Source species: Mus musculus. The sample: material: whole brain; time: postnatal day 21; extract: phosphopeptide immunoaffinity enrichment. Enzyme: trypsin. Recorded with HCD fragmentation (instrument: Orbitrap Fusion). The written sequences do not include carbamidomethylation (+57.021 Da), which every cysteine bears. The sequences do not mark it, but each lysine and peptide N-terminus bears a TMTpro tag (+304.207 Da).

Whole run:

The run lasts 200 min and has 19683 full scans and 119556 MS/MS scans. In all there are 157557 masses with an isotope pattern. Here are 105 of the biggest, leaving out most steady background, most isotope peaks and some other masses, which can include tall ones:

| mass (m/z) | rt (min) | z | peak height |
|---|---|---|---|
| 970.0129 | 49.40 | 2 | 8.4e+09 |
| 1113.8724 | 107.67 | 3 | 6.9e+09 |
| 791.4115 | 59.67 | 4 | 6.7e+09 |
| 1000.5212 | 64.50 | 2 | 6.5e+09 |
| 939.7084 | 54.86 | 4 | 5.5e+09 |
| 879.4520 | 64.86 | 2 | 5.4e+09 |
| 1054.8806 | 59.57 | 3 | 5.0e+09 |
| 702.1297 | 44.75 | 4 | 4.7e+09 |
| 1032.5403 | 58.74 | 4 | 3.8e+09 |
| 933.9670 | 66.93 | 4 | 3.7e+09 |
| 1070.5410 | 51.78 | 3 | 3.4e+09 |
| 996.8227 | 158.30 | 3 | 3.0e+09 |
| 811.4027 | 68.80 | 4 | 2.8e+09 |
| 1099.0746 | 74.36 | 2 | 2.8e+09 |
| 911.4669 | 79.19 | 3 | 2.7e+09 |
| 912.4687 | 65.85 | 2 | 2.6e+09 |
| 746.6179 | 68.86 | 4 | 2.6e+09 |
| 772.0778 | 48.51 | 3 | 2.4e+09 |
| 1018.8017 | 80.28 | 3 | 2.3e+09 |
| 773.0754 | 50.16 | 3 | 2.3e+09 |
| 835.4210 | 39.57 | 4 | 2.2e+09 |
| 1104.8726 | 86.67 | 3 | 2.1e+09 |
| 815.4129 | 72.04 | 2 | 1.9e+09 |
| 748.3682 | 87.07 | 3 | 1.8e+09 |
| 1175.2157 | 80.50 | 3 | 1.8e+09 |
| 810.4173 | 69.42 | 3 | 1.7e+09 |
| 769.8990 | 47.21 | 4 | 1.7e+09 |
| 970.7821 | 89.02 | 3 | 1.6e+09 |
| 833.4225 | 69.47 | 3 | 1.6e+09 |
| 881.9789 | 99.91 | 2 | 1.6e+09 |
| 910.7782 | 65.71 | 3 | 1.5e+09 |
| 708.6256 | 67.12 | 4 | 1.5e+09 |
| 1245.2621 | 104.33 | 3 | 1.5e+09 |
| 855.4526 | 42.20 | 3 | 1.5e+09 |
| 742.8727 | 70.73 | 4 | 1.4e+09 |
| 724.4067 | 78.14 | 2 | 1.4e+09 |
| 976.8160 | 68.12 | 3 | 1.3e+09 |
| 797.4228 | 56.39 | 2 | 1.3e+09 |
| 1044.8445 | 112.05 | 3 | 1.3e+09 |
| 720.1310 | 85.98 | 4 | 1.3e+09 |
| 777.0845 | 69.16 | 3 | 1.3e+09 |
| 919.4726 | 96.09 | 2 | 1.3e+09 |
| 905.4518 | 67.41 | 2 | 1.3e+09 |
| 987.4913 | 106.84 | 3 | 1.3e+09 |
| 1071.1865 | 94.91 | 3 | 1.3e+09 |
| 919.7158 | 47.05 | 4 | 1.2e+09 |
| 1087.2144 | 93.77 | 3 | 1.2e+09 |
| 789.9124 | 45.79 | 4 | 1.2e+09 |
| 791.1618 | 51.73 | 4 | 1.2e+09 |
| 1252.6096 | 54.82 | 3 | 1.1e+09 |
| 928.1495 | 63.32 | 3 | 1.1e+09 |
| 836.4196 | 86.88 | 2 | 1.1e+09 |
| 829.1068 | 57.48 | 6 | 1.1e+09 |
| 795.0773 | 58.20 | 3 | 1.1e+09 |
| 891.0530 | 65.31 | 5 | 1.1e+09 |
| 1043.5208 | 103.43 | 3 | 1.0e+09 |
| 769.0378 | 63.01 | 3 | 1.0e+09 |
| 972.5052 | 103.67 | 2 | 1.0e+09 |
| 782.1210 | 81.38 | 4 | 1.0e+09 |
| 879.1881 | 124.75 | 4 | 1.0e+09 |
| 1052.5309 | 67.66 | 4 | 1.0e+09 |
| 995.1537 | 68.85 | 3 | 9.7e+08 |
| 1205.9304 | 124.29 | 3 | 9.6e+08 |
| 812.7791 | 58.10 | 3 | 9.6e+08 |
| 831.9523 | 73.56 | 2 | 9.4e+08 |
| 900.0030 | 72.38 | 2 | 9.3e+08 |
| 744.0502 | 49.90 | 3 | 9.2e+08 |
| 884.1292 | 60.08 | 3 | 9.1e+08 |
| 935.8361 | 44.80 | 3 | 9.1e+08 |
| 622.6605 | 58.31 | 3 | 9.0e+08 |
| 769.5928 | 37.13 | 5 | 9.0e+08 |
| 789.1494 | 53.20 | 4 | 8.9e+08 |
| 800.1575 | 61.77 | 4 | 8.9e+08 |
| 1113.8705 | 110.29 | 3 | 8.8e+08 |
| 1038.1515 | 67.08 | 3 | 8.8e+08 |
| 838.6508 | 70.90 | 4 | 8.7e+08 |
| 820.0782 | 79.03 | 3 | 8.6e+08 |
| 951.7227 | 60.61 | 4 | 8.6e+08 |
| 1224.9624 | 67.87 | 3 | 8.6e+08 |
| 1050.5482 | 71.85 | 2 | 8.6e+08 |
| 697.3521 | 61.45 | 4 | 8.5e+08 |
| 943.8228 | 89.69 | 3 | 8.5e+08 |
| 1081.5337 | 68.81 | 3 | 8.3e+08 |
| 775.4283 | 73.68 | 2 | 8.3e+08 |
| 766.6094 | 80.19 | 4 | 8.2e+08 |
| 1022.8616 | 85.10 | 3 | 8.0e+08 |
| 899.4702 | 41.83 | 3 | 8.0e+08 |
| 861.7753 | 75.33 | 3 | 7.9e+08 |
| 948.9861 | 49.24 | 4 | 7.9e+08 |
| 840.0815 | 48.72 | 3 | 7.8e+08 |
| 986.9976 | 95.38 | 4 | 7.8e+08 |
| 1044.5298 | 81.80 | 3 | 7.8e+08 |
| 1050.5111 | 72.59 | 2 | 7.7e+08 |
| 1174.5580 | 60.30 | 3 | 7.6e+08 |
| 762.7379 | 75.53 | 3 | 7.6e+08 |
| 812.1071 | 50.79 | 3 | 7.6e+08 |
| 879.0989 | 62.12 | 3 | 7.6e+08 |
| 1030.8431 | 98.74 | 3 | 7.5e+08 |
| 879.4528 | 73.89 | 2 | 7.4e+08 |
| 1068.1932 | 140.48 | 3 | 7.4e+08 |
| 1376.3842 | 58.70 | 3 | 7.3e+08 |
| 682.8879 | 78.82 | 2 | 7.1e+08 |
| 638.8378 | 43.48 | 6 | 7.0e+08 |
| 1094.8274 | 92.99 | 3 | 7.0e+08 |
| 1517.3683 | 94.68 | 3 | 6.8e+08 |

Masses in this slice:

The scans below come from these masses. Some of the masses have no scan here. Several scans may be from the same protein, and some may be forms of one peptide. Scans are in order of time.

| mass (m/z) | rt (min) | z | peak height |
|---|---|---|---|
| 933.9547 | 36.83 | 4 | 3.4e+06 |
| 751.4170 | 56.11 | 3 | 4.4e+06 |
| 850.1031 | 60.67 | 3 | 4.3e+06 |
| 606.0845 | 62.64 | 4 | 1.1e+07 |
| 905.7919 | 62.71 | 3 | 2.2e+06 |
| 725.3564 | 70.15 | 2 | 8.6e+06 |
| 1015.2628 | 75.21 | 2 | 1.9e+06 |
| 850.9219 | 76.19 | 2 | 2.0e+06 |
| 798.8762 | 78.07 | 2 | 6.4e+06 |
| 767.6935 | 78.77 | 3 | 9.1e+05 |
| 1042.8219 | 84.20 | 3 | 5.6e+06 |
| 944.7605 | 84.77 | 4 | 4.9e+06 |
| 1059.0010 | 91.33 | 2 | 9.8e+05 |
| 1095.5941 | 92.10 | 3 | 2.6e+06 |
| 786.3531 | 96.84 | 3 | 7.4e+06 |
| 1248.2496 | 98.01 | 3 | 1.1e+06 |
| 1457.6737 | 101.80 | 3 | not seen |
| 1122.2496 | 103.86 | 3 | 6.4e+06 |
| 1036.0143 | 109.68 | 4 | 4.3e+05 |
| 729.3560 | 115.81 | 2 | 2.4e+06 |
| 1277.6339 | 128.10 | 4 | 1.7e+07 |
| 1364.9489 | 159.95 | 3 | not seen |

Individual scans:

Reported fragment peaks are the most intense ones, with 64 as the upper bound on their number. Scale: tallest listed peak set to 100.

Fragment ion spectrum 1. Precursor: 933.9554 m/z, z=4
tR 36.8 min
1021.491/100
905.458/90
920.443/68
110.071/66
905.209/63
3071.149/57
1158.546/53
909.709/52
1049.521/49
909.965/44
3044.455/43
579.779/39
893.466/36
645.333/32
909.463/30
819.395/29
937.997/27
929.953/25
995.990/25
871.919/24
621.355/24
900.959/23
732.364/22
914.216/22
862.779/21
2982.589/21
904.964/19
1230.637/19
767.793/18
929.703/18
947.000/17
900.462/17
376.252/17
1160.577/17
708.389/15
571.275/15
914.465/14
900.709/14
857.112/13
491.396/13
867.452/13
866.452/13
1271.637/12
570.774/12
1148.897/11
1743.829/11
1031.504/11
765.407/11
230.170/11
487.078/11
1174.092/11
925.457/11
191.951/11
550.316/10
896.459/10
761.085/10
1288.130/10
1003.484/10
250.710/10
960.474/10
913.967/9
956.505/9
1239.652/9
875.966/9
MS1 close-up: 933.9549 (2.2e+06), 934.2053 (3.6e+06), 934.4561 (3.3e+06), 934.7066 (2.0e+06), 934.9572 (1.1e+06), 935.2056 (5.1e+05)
Top hit: ASSASGQSS[Phospho]PGKDAAPESSALHTTSSPTSQGR (confidence 0.80); ASSASGQS[Phospho]SPGKDAAPESSALHTTSSPTSQGR (confidence 0.20)
The fragments leave the site open.
From: FH1/FH2 domain-containing protein 3 (Fhod3, Q76LL6)
Annotation, assuming the first: 645.333 y6 | 732.364 y7 | 819.395 y8 | 920.443 y9 | 1021.491 y10 | 1158.546 y11 | 579.779 y11^2 | 1271.637 y12 | 871.919 y17^2 | 862.779 y23^3 | 376.252 b1 | 550.316 b3 | 621.355 b4 | 708.389 b5 | 765.407 b6 | 893.466 b7 | 960.474 b14^2 | 995.990 b15^2 | 1288.130 b21^2 | 1003.484 y10-H2O | 570.774 y11-H2O^2 | 1049.521 b9-H3PO4 | 875.966 b13-H3PO4^2 | 947.000 b15-H3PO4^2 | 909.463 precursor-H3PO4^4 | 929.703 precursor-NH3^4 | 110.071 imm H | 571.275 y11-H2O^2 13C | 909.709 precursor-H3PO4^4 13C | 909.965 precursor-H3PO4^4 13C2 | 929.953 precursor-NH3^4 13C

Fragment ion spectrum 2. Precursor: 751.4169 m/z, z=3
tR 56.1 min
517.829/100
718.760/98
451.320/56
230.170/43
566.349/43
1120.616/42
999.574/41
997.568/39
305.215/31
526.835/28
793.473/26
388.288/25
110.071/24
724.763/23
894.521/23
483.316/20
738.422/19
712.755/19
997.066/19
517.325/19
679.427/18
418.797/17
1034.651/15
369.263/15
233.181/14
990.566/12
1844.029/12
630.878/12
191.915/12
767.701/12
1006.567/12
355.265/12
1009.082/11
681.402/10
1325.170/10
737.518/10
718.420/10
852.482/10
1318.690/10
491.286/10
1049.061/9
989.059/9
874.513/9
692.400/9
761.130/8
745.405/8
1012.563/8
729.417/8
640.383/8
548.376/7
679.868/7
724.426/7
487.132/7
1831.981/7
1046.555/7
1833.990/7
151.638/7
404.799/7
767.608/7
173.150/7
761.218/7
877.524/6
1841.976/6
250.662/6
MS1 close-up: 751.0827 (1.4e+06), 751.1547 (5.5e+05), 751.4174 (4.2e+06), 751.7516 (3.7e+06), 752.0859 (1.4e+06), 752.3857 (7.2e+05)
Top hit: KVES[Phospho]PETNIDK (confidence 0.99)
From: Zinc finger CCCH domain-containing protein 11A (Zc3h11a, Q6NZF1)
Annotation: 451.320 y1 | 566.349 y2 | 679.427 y3 | 793.473 y4 | 894.521 y5 | 1120.616 y7 | 737.518 b1 | 369.263 b1^2 | 418.797 b2^2 | 483.316 b3^2 | 679.868 b6^2 | 1318.690 y9-H3PO4 | 1034.651 b4-H3PO4 | 517.829 b4-H3PO4^2 | 630.878 b6-H3PO4^2 | 681.402 b7-H3PO4^2 | 738.422 b8-H3PO4^2 | 852.482 b10-H3PO4^2 | 718.760 precursor-H3PO4^3 | 745.405 precursor-H2O^3 | 305.215 cleaved tag

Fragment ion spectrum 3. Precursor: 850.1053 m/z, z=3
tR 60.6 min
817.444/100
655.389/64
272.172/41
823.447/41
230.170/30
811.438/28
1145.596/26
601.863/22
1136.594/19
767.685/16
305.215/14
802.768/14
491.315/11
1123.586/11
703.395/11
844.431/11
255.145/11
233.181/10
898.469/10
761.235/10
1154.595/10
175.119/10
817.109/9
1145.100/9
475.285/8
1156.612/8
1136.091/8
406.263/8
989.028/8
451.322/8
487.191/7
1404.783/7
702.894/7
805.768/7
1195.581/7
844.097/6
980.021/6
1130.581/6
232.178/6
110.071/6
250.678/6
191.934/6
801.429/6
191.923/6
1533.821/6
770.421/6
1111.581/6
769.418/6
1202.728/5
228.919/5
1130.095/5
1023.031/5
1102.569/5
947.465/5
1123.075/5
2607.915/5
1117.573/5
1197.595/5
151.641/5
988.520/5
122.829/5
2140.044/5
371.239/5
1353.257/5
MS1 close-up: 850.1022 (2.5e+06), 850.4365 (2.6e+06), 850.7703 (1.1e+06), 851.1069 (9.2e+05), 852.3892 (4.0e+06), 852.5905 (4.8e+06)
Top hit: TS[Phospho]QNTVESDKDGNLVPR (confidence 0.90); TSQNT[Phospho]VESDKDGNLVPR (confidence 0.10)
The fragments leave the site open.
From: Isoform 5 of Kalirin (Kalrn, A2CG49-5) (or a close relative)
Annotation, assuming the first: 175.119 y1 | 272.172 y2 | 371.239 y3 | 655.389 y6 | 770.421 y7 | 1202.728 y8 | 601.863 y8^2 | 1404.783 y10 | 702.894 y10^2 | 1533.821 y11 | 988.520 y15^2 | 406.263 b1 | 947.465 b11^2 | 255.145 y2-NH3 | 980.021 y15-NH3^2 | 1023.031 y16-H3PO4^2 | 475.285 b2-H3PO4 | 898.469 b11-H3PO4^2 | 817.444 precursor-H3PO4^3 | 844.097 precursor-H2O^3 | 844.431 precursor-NH3^3 | 305.215 cleaved tag | 703.395 y10^2 13C | 989.028 y15^2 13C

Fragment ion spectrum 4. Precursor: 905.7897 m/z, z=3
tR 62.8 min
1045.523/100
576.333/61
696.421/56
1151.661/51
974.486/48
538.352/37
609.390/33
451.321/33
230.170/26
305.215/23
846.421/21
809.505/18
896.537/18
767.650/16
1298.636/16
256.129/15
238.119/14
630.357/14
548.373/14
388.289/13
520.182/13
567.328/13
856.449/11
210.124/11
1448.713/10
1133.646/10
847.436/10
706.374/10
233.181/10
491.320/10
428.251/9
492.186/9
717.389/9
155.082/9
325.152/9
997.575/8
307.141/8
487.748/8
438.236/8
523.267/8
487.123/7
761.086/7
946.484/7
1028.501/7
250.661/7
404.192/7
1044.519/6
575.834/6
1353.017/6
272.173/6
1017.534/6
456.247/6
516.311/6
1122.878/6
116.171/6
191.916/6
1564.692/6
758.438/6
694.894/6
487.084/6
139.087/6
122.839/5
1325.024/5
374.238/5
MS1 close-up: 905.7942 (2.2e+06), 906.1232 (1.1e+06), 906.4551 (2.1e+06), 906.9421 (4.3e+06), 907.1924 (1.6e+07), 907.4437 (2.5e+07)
Top hit: PNNSEQAPSS[Phospho]PAPGTSLSASK (confidence 0.80); PNNSEQAPS[Phospho]SPAPGTSLSASK (confidence 0.15)
The fragments leave the site open.
From: DNA ligase 3 (Lig3, P97386)
Annotation, assuming the first: 451.321 y1 | 538.352 y2 | 609.390 y3 | 696.421 y4 | 809.505 y5 | 896.537 y6 | 1151.661 y9 | 576.333 y9^2 | 516.311 b2 | 630.357 b3 | 717.389 b4 | 846.421 b5 | 974.486 b6 | 1045.523 b7 | 1564.692 b12 | 1133.646 y9-H2O | 567.328 y9-H2O^2 | 694.894 y12-H3PO4^2 | 1028.501 b7-NH3 | 1298.636 b10-H3PO4 | 1017.534 a7 | 155.082 internal PG | 238.119 internal APS-H2O | 256.129 internal APS | 456.247 internal PGTSL | 520.182 internal PSS[Phospho]PA | 305.215 cleaved tag

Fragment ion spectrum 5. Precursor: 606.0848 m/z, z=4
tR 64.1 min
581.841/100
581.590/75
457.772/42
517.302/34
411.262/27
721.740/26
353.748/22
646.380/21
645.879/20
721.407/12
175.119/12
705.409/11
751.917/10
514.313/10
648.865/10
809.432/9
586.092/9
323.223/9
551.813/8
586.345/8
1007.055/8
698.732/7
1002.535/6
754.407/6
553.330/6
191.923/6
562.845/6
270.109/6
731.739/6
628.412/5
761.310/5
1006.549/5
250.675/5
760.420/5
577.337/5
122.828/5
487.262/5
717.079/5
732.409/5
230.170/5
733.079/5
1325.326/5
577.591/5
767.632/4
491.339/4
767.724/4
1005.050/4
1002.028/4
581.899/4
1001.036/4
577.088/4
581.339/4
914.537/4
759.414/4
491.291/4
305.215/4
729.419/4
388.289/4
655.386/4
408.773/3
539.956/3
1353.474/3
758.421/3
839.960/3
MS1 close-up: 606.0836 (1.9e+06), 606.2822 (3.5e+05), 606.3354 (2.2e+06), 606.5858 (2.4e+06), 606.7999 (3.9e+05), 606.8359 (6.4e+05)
Top hit: ALRPGDLPPS[Phospho]PDDVKR (confidence 0.99)
From: Tripartite motif-containing protein 3 (Trim3, Q9R1R2)
Annotation: 175.119 y1 | 353.748 y3^2 | 411.262 y4^2 | 517.302 y6^2 | 323.223 b3^2 | 914.537 b6 | 457.772 b6^2 | 514.313 b7^2 | 562.845 b8^2 | 551.813 y7-H3PO4^2 | 648.865 y9-H3PO4^2 | 705.409 y10-H3PO4^2 | 839.960 y13-H3PO4^2 | 628.412 b3-NH3 | 645.879 b10-H3PO4^2 | 751.917 b12-H3PO4^2 | 809.432 b13-H3PO4^2 | 581.590 precursor-H3PO4^4 | 270.109 internal PGD | 305.215 cleaved tag | 581.841 precursor-H3PO4^4 13C | 646.380 b10-H3PO4^2 13C

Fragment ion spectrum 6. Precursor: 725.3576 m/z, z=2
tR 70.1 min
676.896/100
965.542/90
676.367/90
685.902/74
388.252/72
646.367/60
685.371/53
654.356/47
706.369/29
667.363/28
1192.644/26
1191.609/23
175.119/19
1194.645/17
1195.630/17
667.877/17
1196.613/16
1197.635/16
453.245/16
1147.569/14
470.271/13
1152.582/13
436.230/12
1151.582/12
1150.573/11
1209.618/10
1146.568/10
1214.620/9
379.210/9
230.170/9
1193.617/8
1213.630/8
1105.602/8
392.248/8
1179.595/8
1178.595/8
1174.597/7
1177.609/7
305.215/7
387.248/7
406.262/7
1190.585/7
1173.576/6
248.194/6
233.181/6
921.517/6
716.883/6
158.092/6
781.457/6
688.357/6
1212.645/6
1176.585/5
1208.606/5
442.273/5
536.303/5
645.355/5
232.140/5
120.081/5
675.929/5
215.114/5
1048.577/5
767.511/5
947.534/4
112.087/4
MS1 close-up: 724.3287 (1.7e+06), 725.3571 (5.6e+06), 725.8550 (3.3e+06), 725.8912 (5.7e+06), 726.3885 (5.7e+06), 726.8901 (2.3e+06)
Top hit: SGSTS[Phospho]PLGFGR (confidence 0.85); SGST[Phospho]SPLGFGR (confidence 0.10)
The fragments leave the site open.
From: Serine/threonine-protein kinase (Ulk1, Q6PB82)
Annotation, assuming the first: 175.119 y1 | 232.140 y2 | 379.210 y3 | 436.230 y4 | 646.367 y6 | 392.248 b1 | 536.303 b3 | 158.092 y1-NH3 | 215.114 y2-NH3 | 706.369 b5-H3PO4 | 1177.609 b10-H3PO4 | 676.367 precursor-H3PO4^2 | 112.087 imm R-NH3 | 120.081 imm F | 305.215 cleaved tag

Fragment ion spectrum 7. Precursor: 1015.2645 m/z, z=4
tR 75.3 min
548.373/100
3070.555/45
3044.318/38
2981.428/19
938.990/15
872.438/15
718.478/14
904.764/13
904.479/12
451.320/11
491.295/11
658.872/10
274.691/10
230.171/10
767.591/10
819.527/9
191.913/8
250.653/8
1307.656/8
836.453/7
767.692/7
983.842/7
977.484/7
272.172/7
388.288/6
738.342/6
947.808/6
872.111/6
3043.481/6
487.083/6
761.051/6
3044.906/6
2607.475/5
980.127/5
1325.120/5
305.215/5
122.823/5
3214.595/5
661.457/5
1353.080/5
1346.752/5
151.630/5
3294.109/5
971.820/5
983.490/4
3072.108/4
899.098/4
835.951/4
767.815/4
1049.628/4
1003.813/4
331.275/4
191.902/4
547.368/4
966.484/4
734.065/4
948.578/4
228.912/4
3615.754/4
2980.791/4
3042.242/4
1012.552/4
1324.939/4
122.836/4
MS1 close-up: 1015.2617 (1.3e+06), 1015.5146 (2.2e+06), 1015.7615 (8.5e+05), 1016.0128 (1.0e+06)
Top hit: FEESSKPEGAHS[Phospho]PGPVGNTDPEATETGLPK (confidence 0.90)
From: Peripheral-type benzodiazepine receptor-associated protein 1 (Tspoap1, Q7TNF8)
Annotation: 451.320 y1 | 548.373 y2 | 274.691 y2^2 | 661.457 y3 | 718.478 y4 | 819.527 y5 | 948.578 y6 | 1049.628 y7 | 1346.752 y10 | 658.872 b6^2 | 835.951 b10^2 | 904.479 b11^2 | 904.764 b20^3 | 980.127 b22^3 | 1003.813 b23^3 | 938.990 b12-H3PO4^2 | 1307.656 b20-H3PO4^2 | 305.215 cleaved tag | 836.453 b10^2 13C

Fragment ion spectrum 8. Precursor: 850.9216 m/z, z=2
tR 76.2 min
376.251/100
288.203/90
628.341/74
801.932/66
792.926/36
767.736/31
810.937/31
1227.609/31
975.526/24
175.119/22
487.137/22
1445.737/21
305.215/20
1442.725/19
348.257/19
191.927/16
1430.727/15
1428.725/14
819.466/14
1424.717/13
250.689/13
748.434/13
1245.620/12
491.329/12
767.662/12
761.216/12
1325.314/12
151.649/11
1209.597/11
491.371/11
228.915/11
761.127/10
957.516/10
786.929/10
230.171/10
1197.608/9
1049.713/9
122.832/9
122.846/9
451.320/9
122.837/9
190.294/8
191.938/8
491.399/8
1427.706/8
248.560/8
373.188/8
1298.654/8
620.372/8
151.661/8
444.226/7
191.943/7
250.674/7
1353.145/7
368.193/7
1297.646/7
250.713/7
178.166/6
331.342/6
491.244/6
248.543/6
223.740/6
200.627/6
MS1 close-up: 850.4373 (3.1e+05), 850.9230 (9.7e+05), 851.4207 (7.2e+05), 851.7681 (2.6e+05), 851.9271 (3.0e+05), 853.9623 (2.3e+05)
Top hit: APFQASS[Phospho]PQDLR (confidence 0.90); APFQAS[Phospho]SPQDLR (confidence 0.10)
The fragments leave the site open.
From: Serine/threonine-protein kinase (Ulk1, Q6PB82)
Annotation, assuming the first: 175.119 y1 | 288.203 y2 | 628.341 y5 | 376.251 b1 | 620.372 b3 | 748.434 b4 | 819.466 b5 | 1227.609 y11-H3PO4 | 975.526 b7-H3PO4 | 348.257 a1 | 801.932 precursor-H3PO4^2 | 373.188 internal PFQ | 444.226 internal PFQA | 305.215 cleaved tag

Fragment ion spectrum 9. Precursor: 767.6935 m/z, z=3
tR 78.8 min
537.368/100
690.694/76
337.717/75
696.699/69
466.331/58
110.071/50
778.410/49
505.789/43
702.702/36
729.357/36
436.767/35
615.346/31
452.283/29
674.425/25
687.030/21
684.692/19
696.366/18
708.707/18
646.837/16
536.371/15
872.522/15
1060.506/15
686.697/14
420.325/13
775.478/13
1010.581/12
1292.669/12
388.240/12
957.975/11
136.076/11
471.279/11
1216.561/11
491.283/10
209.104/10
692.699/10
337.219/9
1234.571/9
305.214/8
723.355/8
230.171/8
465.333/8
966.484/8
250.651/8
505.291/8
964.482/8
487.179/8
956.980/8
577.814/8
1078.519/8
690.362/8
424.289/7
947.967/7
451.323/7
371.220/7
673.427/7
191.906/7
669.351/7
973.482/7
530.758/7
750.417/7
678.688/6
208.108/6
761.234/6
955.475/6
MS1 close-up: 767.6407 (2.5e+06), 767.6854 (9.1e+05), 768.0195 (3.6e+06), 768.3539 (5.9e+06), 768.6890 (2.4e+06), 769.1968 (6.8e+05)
Top hit: not identified

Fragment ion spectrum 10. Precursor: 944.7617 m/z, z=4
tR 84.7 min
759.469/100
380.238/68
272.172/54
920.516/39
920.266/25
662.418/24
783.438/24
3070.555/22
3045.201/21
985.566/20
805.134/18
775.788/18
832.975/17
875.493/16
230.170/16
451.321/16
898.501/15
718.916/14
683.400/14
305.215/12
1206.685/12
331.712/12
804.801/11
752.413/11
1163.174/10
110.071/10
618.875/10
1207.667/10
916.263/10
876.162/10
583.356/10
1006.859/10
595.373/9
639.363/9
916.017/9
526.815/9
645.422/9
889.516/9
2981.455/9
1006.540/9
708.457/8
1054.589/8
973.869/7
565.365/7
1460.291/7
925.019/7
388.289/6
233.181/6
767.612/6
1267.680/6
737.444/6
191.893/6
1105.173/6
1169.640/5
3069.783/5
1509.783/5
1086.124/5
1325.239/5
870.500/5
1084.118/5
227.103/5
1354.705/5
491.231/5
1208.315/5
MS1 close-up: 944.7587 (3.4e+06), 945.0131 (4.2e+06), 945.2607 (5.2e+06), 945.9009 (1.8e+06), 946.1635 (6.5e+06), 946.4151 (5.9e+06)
Top hit: GKEELAEAEVIKDSPDS[Phospho]PEPPNK (confidence 0.90); GKEELAEAEVIKDS[Phospho]PDSPEPPNK (confidence 0.05)
The fragments leave the site open.
From: Integrator complex subunit 13 (IntS13, Q8QZV7)
Annotation, assuming the first: 451.321 y1 | 565.365 y2 | 662.418 y3 | 331.712 y3^2 | 759.469 y4 | 380.238 y4^2 | 985.566 y6 | 526.815 b4^2 | 583.356 b5^2 | 618.875 b6^2 | 683.400 b7^2 | 718.916 b8^2 | 783.438 b9^2 | 832.975 b10^2 | 889.516 b11^2 | 737.444 b12^3 | 1163.174 b13^2 | 775.788 b13^3 | 1206.685 b14^2 | 804.801 b14^3 | 875.493 b16^3 | 870.500 y5-H2O | 1054.589 y7-H3PO4 | 1460.291 b19-H3PO4^2 | 920.266 precursor-H3PO4^4 | 227.103 internal PE | 305.215 cleaved tag | 805.134 b14^3 13C | 920.516 precursor-H3PO4^4 13C

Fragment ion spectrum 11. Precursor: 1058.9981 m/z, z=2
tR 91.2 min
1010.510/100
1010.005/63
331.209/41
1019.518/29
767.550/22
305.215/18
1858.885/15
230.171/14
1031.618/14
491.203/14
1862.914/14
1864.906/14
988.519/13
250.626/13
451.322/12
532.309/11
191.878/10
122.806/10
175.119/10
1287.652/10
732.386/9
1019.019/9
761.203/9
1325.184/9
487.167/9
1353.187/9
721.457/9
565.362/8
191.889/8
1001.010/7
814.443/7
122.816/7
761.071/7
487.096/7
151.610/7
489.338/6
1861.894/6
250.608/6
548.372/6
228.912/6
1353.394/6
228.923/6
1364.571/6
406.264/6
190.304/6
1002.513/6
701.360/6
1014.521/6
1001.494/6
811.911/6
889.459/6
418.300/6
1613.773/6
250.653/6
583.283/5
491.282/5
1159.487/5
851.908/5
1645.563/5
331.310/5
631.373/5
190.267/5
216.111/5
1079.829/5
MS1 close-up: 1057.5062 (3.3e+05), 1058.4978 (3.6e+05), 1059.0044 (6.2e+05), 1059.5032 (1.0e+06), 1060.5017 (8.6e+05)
Top hit: TGS[Phospho]AELCAEITGPDGVR (confidence 0.98)
From: Tripartite motif-containing protein 3 (Trim3, Q9R1R2)
Annotation: 175.119 y1 | 331.209 y3 | 701.360 y7 | 814.443 y8 | 1014.521 y10 | 1287.652 y12 | 406.264 b1 | 583.283 y6-NH3 | 1613.773 y16-H3PO4 | 532.309 b3-H3PO4 | 732.386 b5-H3PO4 | 1010.005 precursor-H3PO4^2 | 305.215 cleaved tag | 1010.510 precursor-H3PO4^2 13C

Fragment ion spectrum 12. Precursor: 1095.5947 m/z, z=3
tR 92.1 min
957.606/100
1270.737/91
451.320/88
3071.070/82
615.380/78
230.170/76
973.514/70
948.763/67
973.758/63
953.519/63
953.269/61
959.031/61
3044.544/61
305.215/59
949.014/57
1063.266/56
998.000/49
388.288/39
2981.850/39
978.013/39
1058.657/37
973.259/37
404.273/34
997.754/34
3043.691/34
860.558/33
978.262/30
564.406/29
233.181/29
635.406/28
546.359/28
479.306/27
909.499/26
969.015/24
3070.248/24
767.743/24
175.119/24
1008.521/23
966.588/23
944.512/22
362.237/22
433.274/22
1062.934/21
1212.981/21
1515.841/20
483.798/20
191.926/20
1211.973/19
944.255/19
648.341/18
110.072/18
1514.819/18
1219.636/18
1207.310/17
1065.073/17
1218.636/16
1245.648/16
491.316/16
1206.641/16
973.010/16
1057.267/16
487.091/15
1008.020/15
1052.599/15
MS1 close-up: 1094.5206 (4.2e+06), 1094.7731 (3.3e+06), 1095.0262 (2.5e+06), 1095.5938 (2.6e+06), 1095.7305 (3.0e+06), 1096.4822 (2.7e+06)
Top hit: GAIS[Phospho]PDVESQDKVPDTPPAQLK (confidence 0.95)
From: FH1/FH2 domain-containing protein 3 (Fhod3, Q76LL6)
Annotation: 451.320 y1 | 564.406 y2 | 860.558 y5 | 957.606 y6 | 479.306 y6^2 | 1058.657 y7 | 1270.737 y9 | 362.237 b1 | 433.274 b2 | 546.359 b3 | 1008.020 b13^2 | 615.380 b4-H3PO4 | 909.499 b12-H3PO4^2 | 959.031 b13-H3PO4^2 | 1065.073 b15-H3PO4^2 | 1062.934 precursor-H3PO4^3 | 305.215 cleaved tag | 1008.521 b13^2 13C | 1063.266 precursor-H3PO4^3 13C

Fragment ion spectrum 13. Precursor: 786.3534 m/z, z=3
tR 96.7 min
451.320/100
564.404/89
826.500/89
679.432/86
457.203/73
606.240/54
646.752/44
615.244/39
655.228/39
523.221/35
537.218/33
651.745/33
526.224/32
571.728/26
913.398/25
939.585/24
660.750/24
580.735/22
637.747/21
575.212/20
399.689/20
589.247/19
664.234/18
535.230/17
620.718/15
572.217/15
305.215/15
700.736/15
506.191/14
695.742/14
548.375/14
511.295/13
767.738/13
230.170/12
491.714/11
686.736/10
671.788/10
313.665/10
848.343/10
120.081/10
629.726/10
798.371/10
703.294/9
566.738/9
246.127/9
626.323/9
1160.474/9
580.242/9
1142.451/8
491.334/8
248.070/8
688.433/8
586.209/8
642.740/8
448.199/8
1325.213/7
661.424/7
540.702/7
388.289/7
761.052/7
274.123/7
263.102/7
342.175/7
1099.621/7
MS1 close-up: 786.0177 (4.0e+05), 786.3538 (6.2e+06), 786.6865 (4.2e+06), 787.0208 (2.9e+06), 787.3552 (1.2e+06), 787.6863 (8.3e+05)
Top hit: S[Phospho]HDGDDCSCLFDLK (confidence 0.99)
From: RNA-binding protein 12B-A (Rbm12b1, Q80YR9) (or a close relative)
Annotation: 451.320 y1 | 564.404 y2 | 679.432 y3 | 826.500 y4 | 939.585 y5 | 1099.621 y6 | 506.191 b6^2 | 586.209 b7^2 | 629.726 b8^2 | 661.424 y3-H2O | 511.295 b2-H3PO4 | 626.323 b3-H3PO4 | 313.665 b3-H3PO4^2 | 342.175 b4-H3PO4^2 | 798.371 b5-H3PO4 | 399.689 b5-H3PO4^2 | 913.398 b6-H3PO4 | 457.203 b6-H3PO4^2 | 537.218 b7-H3PO4^2 | 580.735 b8-H3PO4^2 | 620.718 b8-H2O^2 | 660.750 b9-H3PO4^2 | 700.736 b9-H2O^2 | 848.343 b12-H3PO4^2 | 246.127 internal CL-CO | 248.070 internal CS | 263.102 internal FD | 274.123 internal CL | 120.081 imm F | 305.215 cleaved tag

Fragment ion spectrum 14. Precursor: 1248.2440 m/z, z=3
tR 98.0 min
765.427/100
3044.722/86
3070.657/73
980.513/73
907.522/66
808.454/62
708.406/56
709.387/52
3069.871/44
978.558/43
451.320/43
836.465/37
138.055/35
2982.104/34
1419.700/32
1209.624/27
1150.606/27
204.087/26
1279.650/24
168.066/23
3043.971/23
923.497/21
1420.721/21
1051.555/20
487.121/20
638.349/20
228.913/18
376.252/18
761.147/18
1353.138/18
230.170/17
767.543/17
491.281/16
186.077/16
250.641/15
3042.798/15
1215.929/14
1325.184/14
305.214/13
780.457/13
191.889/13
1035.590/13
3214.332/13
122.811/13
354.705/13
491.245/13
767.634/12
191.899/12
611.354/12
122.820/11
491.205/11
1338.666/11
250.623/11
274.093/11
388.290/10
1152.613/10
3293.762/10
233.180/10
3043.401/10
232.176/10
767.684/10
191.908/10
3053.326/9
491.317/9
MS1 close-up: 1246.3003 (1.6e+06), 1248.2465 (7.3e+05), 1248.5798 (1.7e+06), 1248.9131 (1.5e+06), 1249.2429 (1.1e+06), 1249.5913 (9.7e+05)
Top hit: ADFAVVAGDEAS[Phospho]PTTGGSSGENEGTAGSAGPCK (confidence 0.85); anything else (confidence 0.15)
From: DNA ligase 3 (Lig3, P97386)
Annotation: 451.320 y1 | 611.354 y2 | 708.406 y3 | 354.705 y3^2 | 765.427 y4 | 836.465 y5 | 923.497 y6 | 980.513 y7 | 1051.555 y8 | 1152.613 y9 | 1209.624 y10 | 1338.666 y11 | 376.252 b1 | 491.281 b2 | 638.349 b3 | 709.387 b4 | 808.454 b5 | 907.522 b6 | 978.558 b7 | 1035.590 b8 | 1150.606 b9 | 1279.650 b10 | 1419.700 b12-H3PO4 | 780.457 a5 | 305.214 cleaved tag

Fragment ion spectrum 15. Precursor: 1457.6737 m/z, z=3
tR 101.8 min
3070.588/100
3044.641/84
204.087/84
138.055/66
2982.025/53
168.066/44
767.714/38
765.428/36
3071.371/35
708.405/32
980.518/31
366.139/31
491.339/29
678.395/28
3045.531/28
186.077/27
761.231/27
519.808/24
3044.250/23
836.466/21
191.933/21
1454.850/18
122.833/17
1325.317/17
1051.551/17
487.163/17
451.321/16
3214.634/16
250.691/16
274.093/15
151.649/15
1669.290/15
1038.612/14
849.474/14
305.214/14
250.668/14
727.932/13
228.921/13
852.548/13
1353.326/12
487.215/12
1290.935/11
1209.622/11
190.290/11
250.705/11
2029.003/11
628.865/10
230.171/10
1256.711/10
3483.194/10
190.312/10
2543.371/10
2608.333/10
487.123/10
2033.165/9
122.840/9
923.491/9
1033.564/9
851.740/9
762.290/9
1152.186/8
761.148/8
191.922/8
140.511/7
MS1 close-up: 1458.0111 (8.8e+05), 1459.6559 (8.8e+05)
Top hit: DKADFAVVAGDEAS[Phospho]PTTGGSS[Phospho]GENEGTAGSAGPCK via the M+1 peak (confidence 0.25); DKADFAVVAGDEAS[Phospho]PTTGGS[Phospho]SGENEGTAGSAGPCK via the M+1 peak (confidence 0.25); DKADFAVVAGDEAS[Phospho]PTT[Phospho]GGSSGENEGTAGSAGPCK via the M+1 peak (confidence 0.10); DKADFAVVAGDEAS[Phospho]PT[Phospho]TGGSSGENEGTAGSAGPCK via the M+1 peak (confidence 0.10); anything else (confidence 0.30)
The fragments leave the site open.
From: DNA ligase 3 (Lig3, P97386), if the peptide is right
Annotation, assuming the first: 451.321 y1 | 708.405 y3 | 765.428 y4 | 836.466 y5 | 923.491 y6 | 980.518 y7 | 1051.551 y8 | 1209.622 y10 | 852.548 b2 | 1038.612 b4 | 519.808 b4^2 | 1256.711 b6 | 628.865 b6^2 | 678.395 b7^2 | 1454.850 b8 | 727.932 b8^2 | 849.474 b11^2 | 305.214 cleaved tag

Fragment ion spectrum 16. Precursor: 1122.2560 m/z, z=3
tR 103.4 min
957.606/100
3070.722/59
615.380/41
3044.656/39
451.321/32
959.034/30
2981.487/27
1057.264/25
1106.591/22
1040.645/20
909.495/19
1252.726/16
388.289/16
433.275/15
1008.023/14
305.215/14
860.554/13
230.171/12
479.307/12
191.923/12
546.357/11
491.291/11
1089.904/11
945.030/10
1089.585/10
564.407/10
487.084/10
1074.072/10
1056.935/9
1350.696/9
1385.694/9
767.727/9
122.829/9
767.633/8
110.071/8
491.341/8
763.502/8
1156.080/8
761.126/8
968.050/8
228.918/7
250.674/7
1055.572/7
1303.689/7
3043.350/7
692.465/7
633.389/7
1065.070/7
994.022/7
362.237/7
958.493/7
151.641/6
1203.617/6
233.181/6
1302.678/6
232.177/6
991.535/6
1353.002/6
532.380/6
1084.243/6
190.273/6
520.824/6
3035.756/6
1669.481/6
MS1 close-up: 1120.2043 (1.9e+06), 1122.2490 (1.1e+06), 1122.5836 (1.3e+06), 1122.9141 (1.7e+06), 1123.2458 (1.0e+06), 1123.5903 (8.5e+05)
Relative to scan 12, the neutral mass is about 79.98 Da heavier. Shared peaks include scan 12's b2, b3, b13^2, y1, y2, y5, y6 and y6^2. Moved by the same mass: that scan's y9 to 1350.696.
Top hit: GAIS[Phospho]PDVESQDKVPDT[Phospho]PPAQLK (confidence 0.95); GAISPDVES[Phospho]QDKVPDT[Phospho]PPAQLK (confidence 0.05)
The fragments leave the site open.
From: FH1/FH2 domain-containing protein 3 (Fhod3, Q76LL6)
Annotation, assuming the first: 451.321 y1 | 564.407 y2 | 692.465 y3 | 763.502 y4 | 860.554 y5 | 957.606 y6 | 479.307 y6^2 | 1350.696 y9 | 1106.591 y14^2 | 362.237 b1 | 433.275 b2 | 546.357 b3 | 958.493 b12^2 | 1008.023 b13^2 | 1040.645 y7-H3PO4 | 520.824 y7-H3PO4^2 | 1252.726 y9-H3PO4 | 615.380 b4-H3PO4 | 1055.572 b8-H3PO4 | 1385.694 b11-H3PO4 | 909.495 b12-H3PO4^2 | 959.034 b13-H3PO4^2 | 1065.070 b15-H3PO4^2 | 1089.585 precursor-H3PO4^3 | 532.380 internal KV | 305.215 cleaved tag

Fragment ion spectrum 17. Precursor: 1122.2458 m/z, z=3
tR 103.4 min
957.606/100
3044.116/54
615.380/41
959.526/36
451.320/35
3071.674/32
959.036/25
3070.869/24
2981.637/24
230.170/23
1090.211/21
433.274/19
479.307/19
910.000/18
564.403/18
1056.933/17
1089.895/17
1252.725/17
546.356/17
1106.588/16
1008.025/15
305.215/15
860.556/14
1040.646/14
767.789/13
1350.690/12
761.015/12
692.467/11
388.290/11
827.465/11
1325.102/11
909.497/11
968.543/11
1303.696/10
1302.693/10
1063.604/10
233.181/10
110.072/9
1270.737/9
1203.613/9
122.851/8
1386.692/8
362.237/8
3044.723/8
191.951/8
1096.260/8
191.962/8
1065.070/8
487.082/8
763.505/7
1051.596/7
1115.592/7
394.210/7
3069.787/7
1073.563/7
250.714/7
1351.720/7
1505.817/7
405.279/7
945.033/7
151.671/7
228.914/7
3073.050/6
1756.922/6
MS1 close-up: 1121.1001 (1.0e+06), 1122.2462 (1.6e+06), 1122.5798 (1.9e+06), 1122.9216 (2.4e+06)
Same precursor as scan 16 and at about the same time. Shared peaks include scan 16's y2, y3, y4, y5, y6, y6^2, y9 and y14^2.
Top hit: GAIS[Phospho]PDVESQDKVPDT[Phospho]PPAQLK (confidence 0.98)
From: FH1/FH2 domain-containing protein 3 (Fhod3, Q76LL6)
Annotation: 451.320 y1 | 564.403 y2 | 692.467 y3 | 763.505 y4 | 860.556 y5 | 957.606 y6 | 479.307 y6^2 | 1350.690 y9 | 1106.588 y14^2 | 362.237 b1 | 433.274 b2 | 546.356 b3 | 1008.025 b13^2 | 1040.646 y7-H3PO4 | 1252.725 y9-H3PO4 | 615.380 b4-H3PO4 | 827.465 b6-H3PO4 | 909.497 b12-H3PO4^2 | 959.036 b13-H3PO4^2 | 1065.070 b15-H3PO4^2 | 405.279 a2 | 394.210 internal PPAQ | 305.215 cleaved tag | 910.000 b12-H3PO4^2 13C

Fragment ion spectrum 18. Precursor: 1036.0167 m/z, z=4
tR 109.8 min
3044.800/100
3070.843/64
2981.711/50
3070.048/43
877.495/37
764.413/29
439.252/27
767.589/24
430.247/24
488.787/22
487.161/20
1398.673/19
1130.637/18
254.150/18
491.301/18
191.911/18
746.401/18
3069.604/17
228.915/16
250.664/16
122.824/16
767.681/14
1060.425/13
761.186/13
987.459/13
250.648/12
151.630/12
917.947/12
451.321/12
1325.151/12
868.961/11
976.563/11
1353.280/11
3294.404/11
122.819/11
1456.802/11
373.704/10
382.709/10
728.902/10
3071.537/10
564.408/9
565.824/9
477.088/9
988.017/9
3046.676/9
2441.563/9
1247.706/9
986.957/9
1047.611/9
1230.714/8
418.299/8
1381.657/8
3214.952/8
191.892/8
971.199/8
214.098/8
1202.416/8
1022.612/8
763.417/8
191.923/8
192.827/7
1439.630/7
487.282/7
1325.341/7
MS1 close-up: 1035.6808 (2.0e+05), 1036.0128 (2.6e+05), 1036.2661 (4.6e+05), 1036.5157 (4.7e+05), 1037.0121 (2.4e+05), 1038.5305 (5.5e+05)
Top hit: SEVGSLVATVPENCSTEEIPNS[Phospho]PHAETEVEIK (confidence 0.90)
From: Trimethylguanosine synthase (Tgs1, Q923W1)
Annotation: 451.321 y1 | 564.408 y2 | 1022.612 y6 | 1456.802 y10 | 728.902 y10^2 | 917.947 y13^2 | 764.413 b5 | 877.495 b6 | 976.563 b7 | 1047.611 b8 | 1247.706 b10 | 763.417 y11-H3PO4^2 | 868.961 y13-H3PO4^2 | 1398.673 y22-H3PO4^2 | 746.401 b5-H2O | 1130.637 b9-H2O

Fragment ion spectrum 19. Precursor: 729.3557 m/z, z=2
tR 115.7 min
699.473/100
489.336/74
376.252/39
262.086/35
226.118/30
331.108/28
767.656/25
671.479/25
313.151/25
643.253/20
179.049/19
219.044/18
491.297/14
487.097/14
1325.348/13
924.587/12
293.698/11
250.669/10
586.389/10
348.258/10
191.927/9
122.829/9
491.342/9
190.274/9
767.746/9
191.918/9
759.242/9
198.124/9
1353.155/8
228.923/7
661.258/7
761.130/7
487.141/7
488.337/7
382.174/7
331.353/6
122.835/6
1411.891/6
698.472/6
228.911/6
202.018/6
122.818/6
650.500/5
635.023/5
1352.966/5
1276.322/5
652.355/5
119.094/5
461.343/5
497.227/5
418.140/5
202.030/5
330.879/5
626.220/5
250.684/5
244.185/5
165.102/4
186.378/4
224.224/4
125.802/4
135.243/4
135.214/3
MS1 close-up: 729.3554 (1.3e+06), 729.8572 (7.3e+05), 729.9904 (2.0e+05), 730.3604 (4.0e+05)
Top hit: ALPLPQSST[Phospho]C (confidence 0.55); ALPLPQSS[Phospho]TC (confidence 0.25); ALPLPQS[Phospho]STC (confidence 0.15)
The fragments leave the site open.
From: Insulin-like growth factor 1 receptor (Igf1r, Q60751)
Annotation, assuming the first: 179.049 y1 | 759.242 y6 | 376.252 b1 | 489.336 b2 | 586.389 b3 | 699.473 b4 | 924.587 b6 | 262.086 y2-H3PO4 | 661.258 y6-H3PO4 | 348.258 a1 | 461.343 a2 | 671.479 a4 | 198.124 internal PQ-CO | 226.118 internal PQ | 313.151 internal PQS

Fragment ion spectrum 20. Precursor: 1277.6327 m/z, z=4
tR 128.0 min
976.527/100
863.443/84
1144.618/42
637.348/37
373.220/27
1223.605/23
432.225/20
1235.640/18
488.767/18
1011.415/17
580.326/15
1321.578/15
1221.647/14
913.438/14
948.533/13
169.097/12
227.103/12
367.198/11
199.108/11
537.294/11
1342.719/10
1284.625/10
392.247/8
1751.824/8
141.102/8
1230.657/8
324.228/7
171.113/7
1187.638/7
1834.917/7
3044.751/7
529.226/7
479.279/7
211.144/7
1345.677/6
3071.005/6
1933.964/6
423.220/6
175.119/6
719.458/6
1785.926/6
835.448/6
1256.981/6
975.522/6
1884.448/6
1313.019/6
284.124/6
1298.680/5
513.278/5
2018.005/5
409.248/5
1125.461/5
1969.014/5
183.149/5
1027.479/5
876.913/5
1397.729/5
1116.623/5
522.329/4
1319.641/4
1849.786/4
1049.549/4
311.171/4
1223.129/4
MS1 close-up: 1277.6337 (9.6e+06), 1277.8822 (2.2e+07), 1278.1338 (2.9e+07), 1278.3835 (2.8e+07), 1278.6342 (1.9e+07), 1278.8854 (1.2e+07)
Top hit: unidentified

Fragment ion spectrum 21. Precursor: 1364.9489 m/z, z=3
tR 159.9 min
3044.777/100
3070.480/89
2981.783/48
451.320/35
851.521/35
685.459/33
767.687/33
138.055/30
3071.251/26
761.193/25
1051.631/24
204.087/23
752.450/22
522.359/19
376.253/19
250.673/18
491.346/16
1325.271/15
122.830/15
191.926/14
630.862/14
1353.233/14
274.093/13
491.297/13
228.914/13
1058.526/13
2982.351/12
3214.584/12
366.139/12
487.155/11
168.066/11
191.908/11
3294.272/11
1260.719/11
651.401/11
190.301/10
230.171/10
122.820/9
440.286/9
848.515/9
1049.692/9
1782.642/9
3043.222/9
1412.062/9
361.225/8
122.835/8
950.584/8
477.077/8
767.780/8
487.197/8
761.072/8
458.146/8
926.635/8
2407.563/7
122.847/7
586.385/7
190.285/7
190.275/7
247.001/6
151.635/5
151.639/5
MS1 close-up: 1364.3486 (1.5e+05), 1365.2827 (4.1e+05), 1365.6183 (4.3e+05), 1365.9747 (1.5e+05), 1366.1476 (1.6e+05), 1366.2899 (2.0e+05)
Top hit: GENS[Phospho]EEDEDTEYFDAM[Oxidation]EDSTSFITVVTEAK (confidence 0.40); GENSEEDEDTEY[Phospho]FDAM[Oxidation]EDSTSFITVVTEAK (confidence 0.20); GENSEEDEDT[Phospho]EYFDAM[Oxidation]EDSTSFITVVTEAK (confidence 0.15); GENSEEDEDTEYFDAM[Oxidation]EDS[Phospho]TSFITVVTEAK (confidence 0.05); anything else (confidence 0.20)
The fragments leave the site open.
From: Oxysterol-binding protein 2 (Osbp2, Q5QNQ6), if the peptide is right
Annotation, assuming the first: 451.320 y1 | 522.359 y2 | 651.401 y3 | 752.450 y4 | 851.521 y5 | 950.584 y6 | 1051.631 y7 | 1782.642 b12

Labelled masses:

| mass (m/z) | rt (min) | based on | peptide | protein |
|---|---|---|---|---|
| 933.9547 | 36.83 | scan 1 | ASSASGQSS[Phospho]PGKDAAPESSALHTTSSPTSQGR (site uncertain) | Fhod3 |
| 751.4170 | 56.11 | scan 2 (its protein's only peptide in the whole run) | KVES[Phospho]PETNIDK | Zc3h11a (rests on one peptide) |
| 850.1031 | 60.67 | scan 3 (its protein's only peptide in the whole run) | TS[Phospho]QNTVESDKDGNLVPR (site uncertain) | Kalrn (or a close relative) (rests on one peptide) |
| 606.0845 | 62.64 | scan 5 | ALRPGDLPPS[Phospho]PDDVKR | Trim3 |
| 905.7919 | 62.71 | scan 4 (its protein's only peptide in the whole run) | PNNSEQAPSS[Phospho]PAPGTSLSASK (site uncertain) | Lig3 (rests on one peptide) |
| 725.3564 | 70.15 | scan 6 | SGSTS[Phospho]PLGFGR (site uncertain) | Ulk1 |
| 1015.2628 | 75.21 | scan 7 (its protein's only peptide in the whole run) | FEESSKPEGAHS[Phospho]PGPVGNTDPEATETGLPK | Tspoap1 (rests on one peptide) |
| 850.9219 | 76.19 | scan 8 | APFQASS[Phospho]PQDLR (site uncertain) | Ulk1 |
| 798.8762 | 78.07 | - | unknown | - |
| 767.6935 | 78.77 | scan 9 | unknown | - |
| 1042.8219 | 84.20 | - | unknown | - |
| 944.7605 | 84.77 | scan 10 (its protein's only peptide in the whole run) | GKEELAEAEVIKDSPDS[Phospho]PEPPNK (site uncertain) | IntS13 (rests on one peptide) |
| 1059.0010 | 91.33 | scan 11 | TGS[Phospho]AELCAEITGPDGVR | Trim3 |
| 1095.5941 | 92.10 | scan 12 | GAIS[Phospho]PDVESQDKVPDTPPAQLK | Fhod3 |
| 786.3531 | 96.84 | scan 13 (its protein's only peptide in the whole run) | S[Phospho]HDGDDCSCLFDLK | Rbm12b1 (or a close relative) (rests on one peptide) |
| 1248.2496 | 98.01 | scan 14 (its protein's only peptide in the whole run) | ADFAVVAGDEAS[Phospho]PTTGGSSGENEGTAGSAGPCK | Lig3 (rests on one peptide) |
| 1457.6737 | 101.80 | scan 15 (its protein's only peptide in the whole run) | DKADFAVVAGDEAS[Phospho]PTTGGSS[Phospho]GENEGTAGSAGPCK via the M+1 peak (only a guess) | Lig3, if the peptide is right (rests on one peptide) |
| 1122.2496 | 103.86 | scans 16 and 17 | GAIS[Phospho]PDVESQDKVPDT[Phospho]PPAQLK | Fhod3 |
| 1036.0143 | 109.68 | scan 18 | SEVGSLVATVPENCSTEEIPNS[Phospho]PHAETEVEIK | Tgs1 |
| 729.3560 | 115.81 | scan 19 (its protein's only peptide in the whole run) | ALPLPQSST[Phospho]C (site uncertain) | Igf1r (rests on one peptide) |
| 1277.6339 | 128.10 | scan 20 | unknown | - |
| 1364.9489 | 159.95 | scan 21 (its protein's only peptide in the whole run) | GENS[Phospho]EEDEDTEYFDAM[Oxidation]EDSTSFITVVTEAK (only a guess) | Osbp2, if the peptide is right (rests on one peptide) |

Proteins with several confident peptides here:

- Scans 1, 12, 16 and 17: 2 peptides of FH1/FH2 domain-containing protein 3 (Fhod3, Q76LL6). These scans cover residues 434-465 and 918-939 of its 1578 residues.
- Scans 4 and 14: 2 peptides of DNA ligase 3 (Lig3, P97386). These scans cover residues 235-255 and 841-873 of its 1015 residues. Scan 15 may belong here too.
- Scans 5 and 11: 2 peptides of Tripartite motif-containing protein 3 (Trim3, Q9R1R2). These scans cover residues 357-373 and 418-433 of its 744 residues.
- Scans 6 and 8: 2 peptides of Serine/threonine-protein kinase (Ulk1, Q6PB82). These scans cover residues 219-230 and 465-475 of its 1057 residues.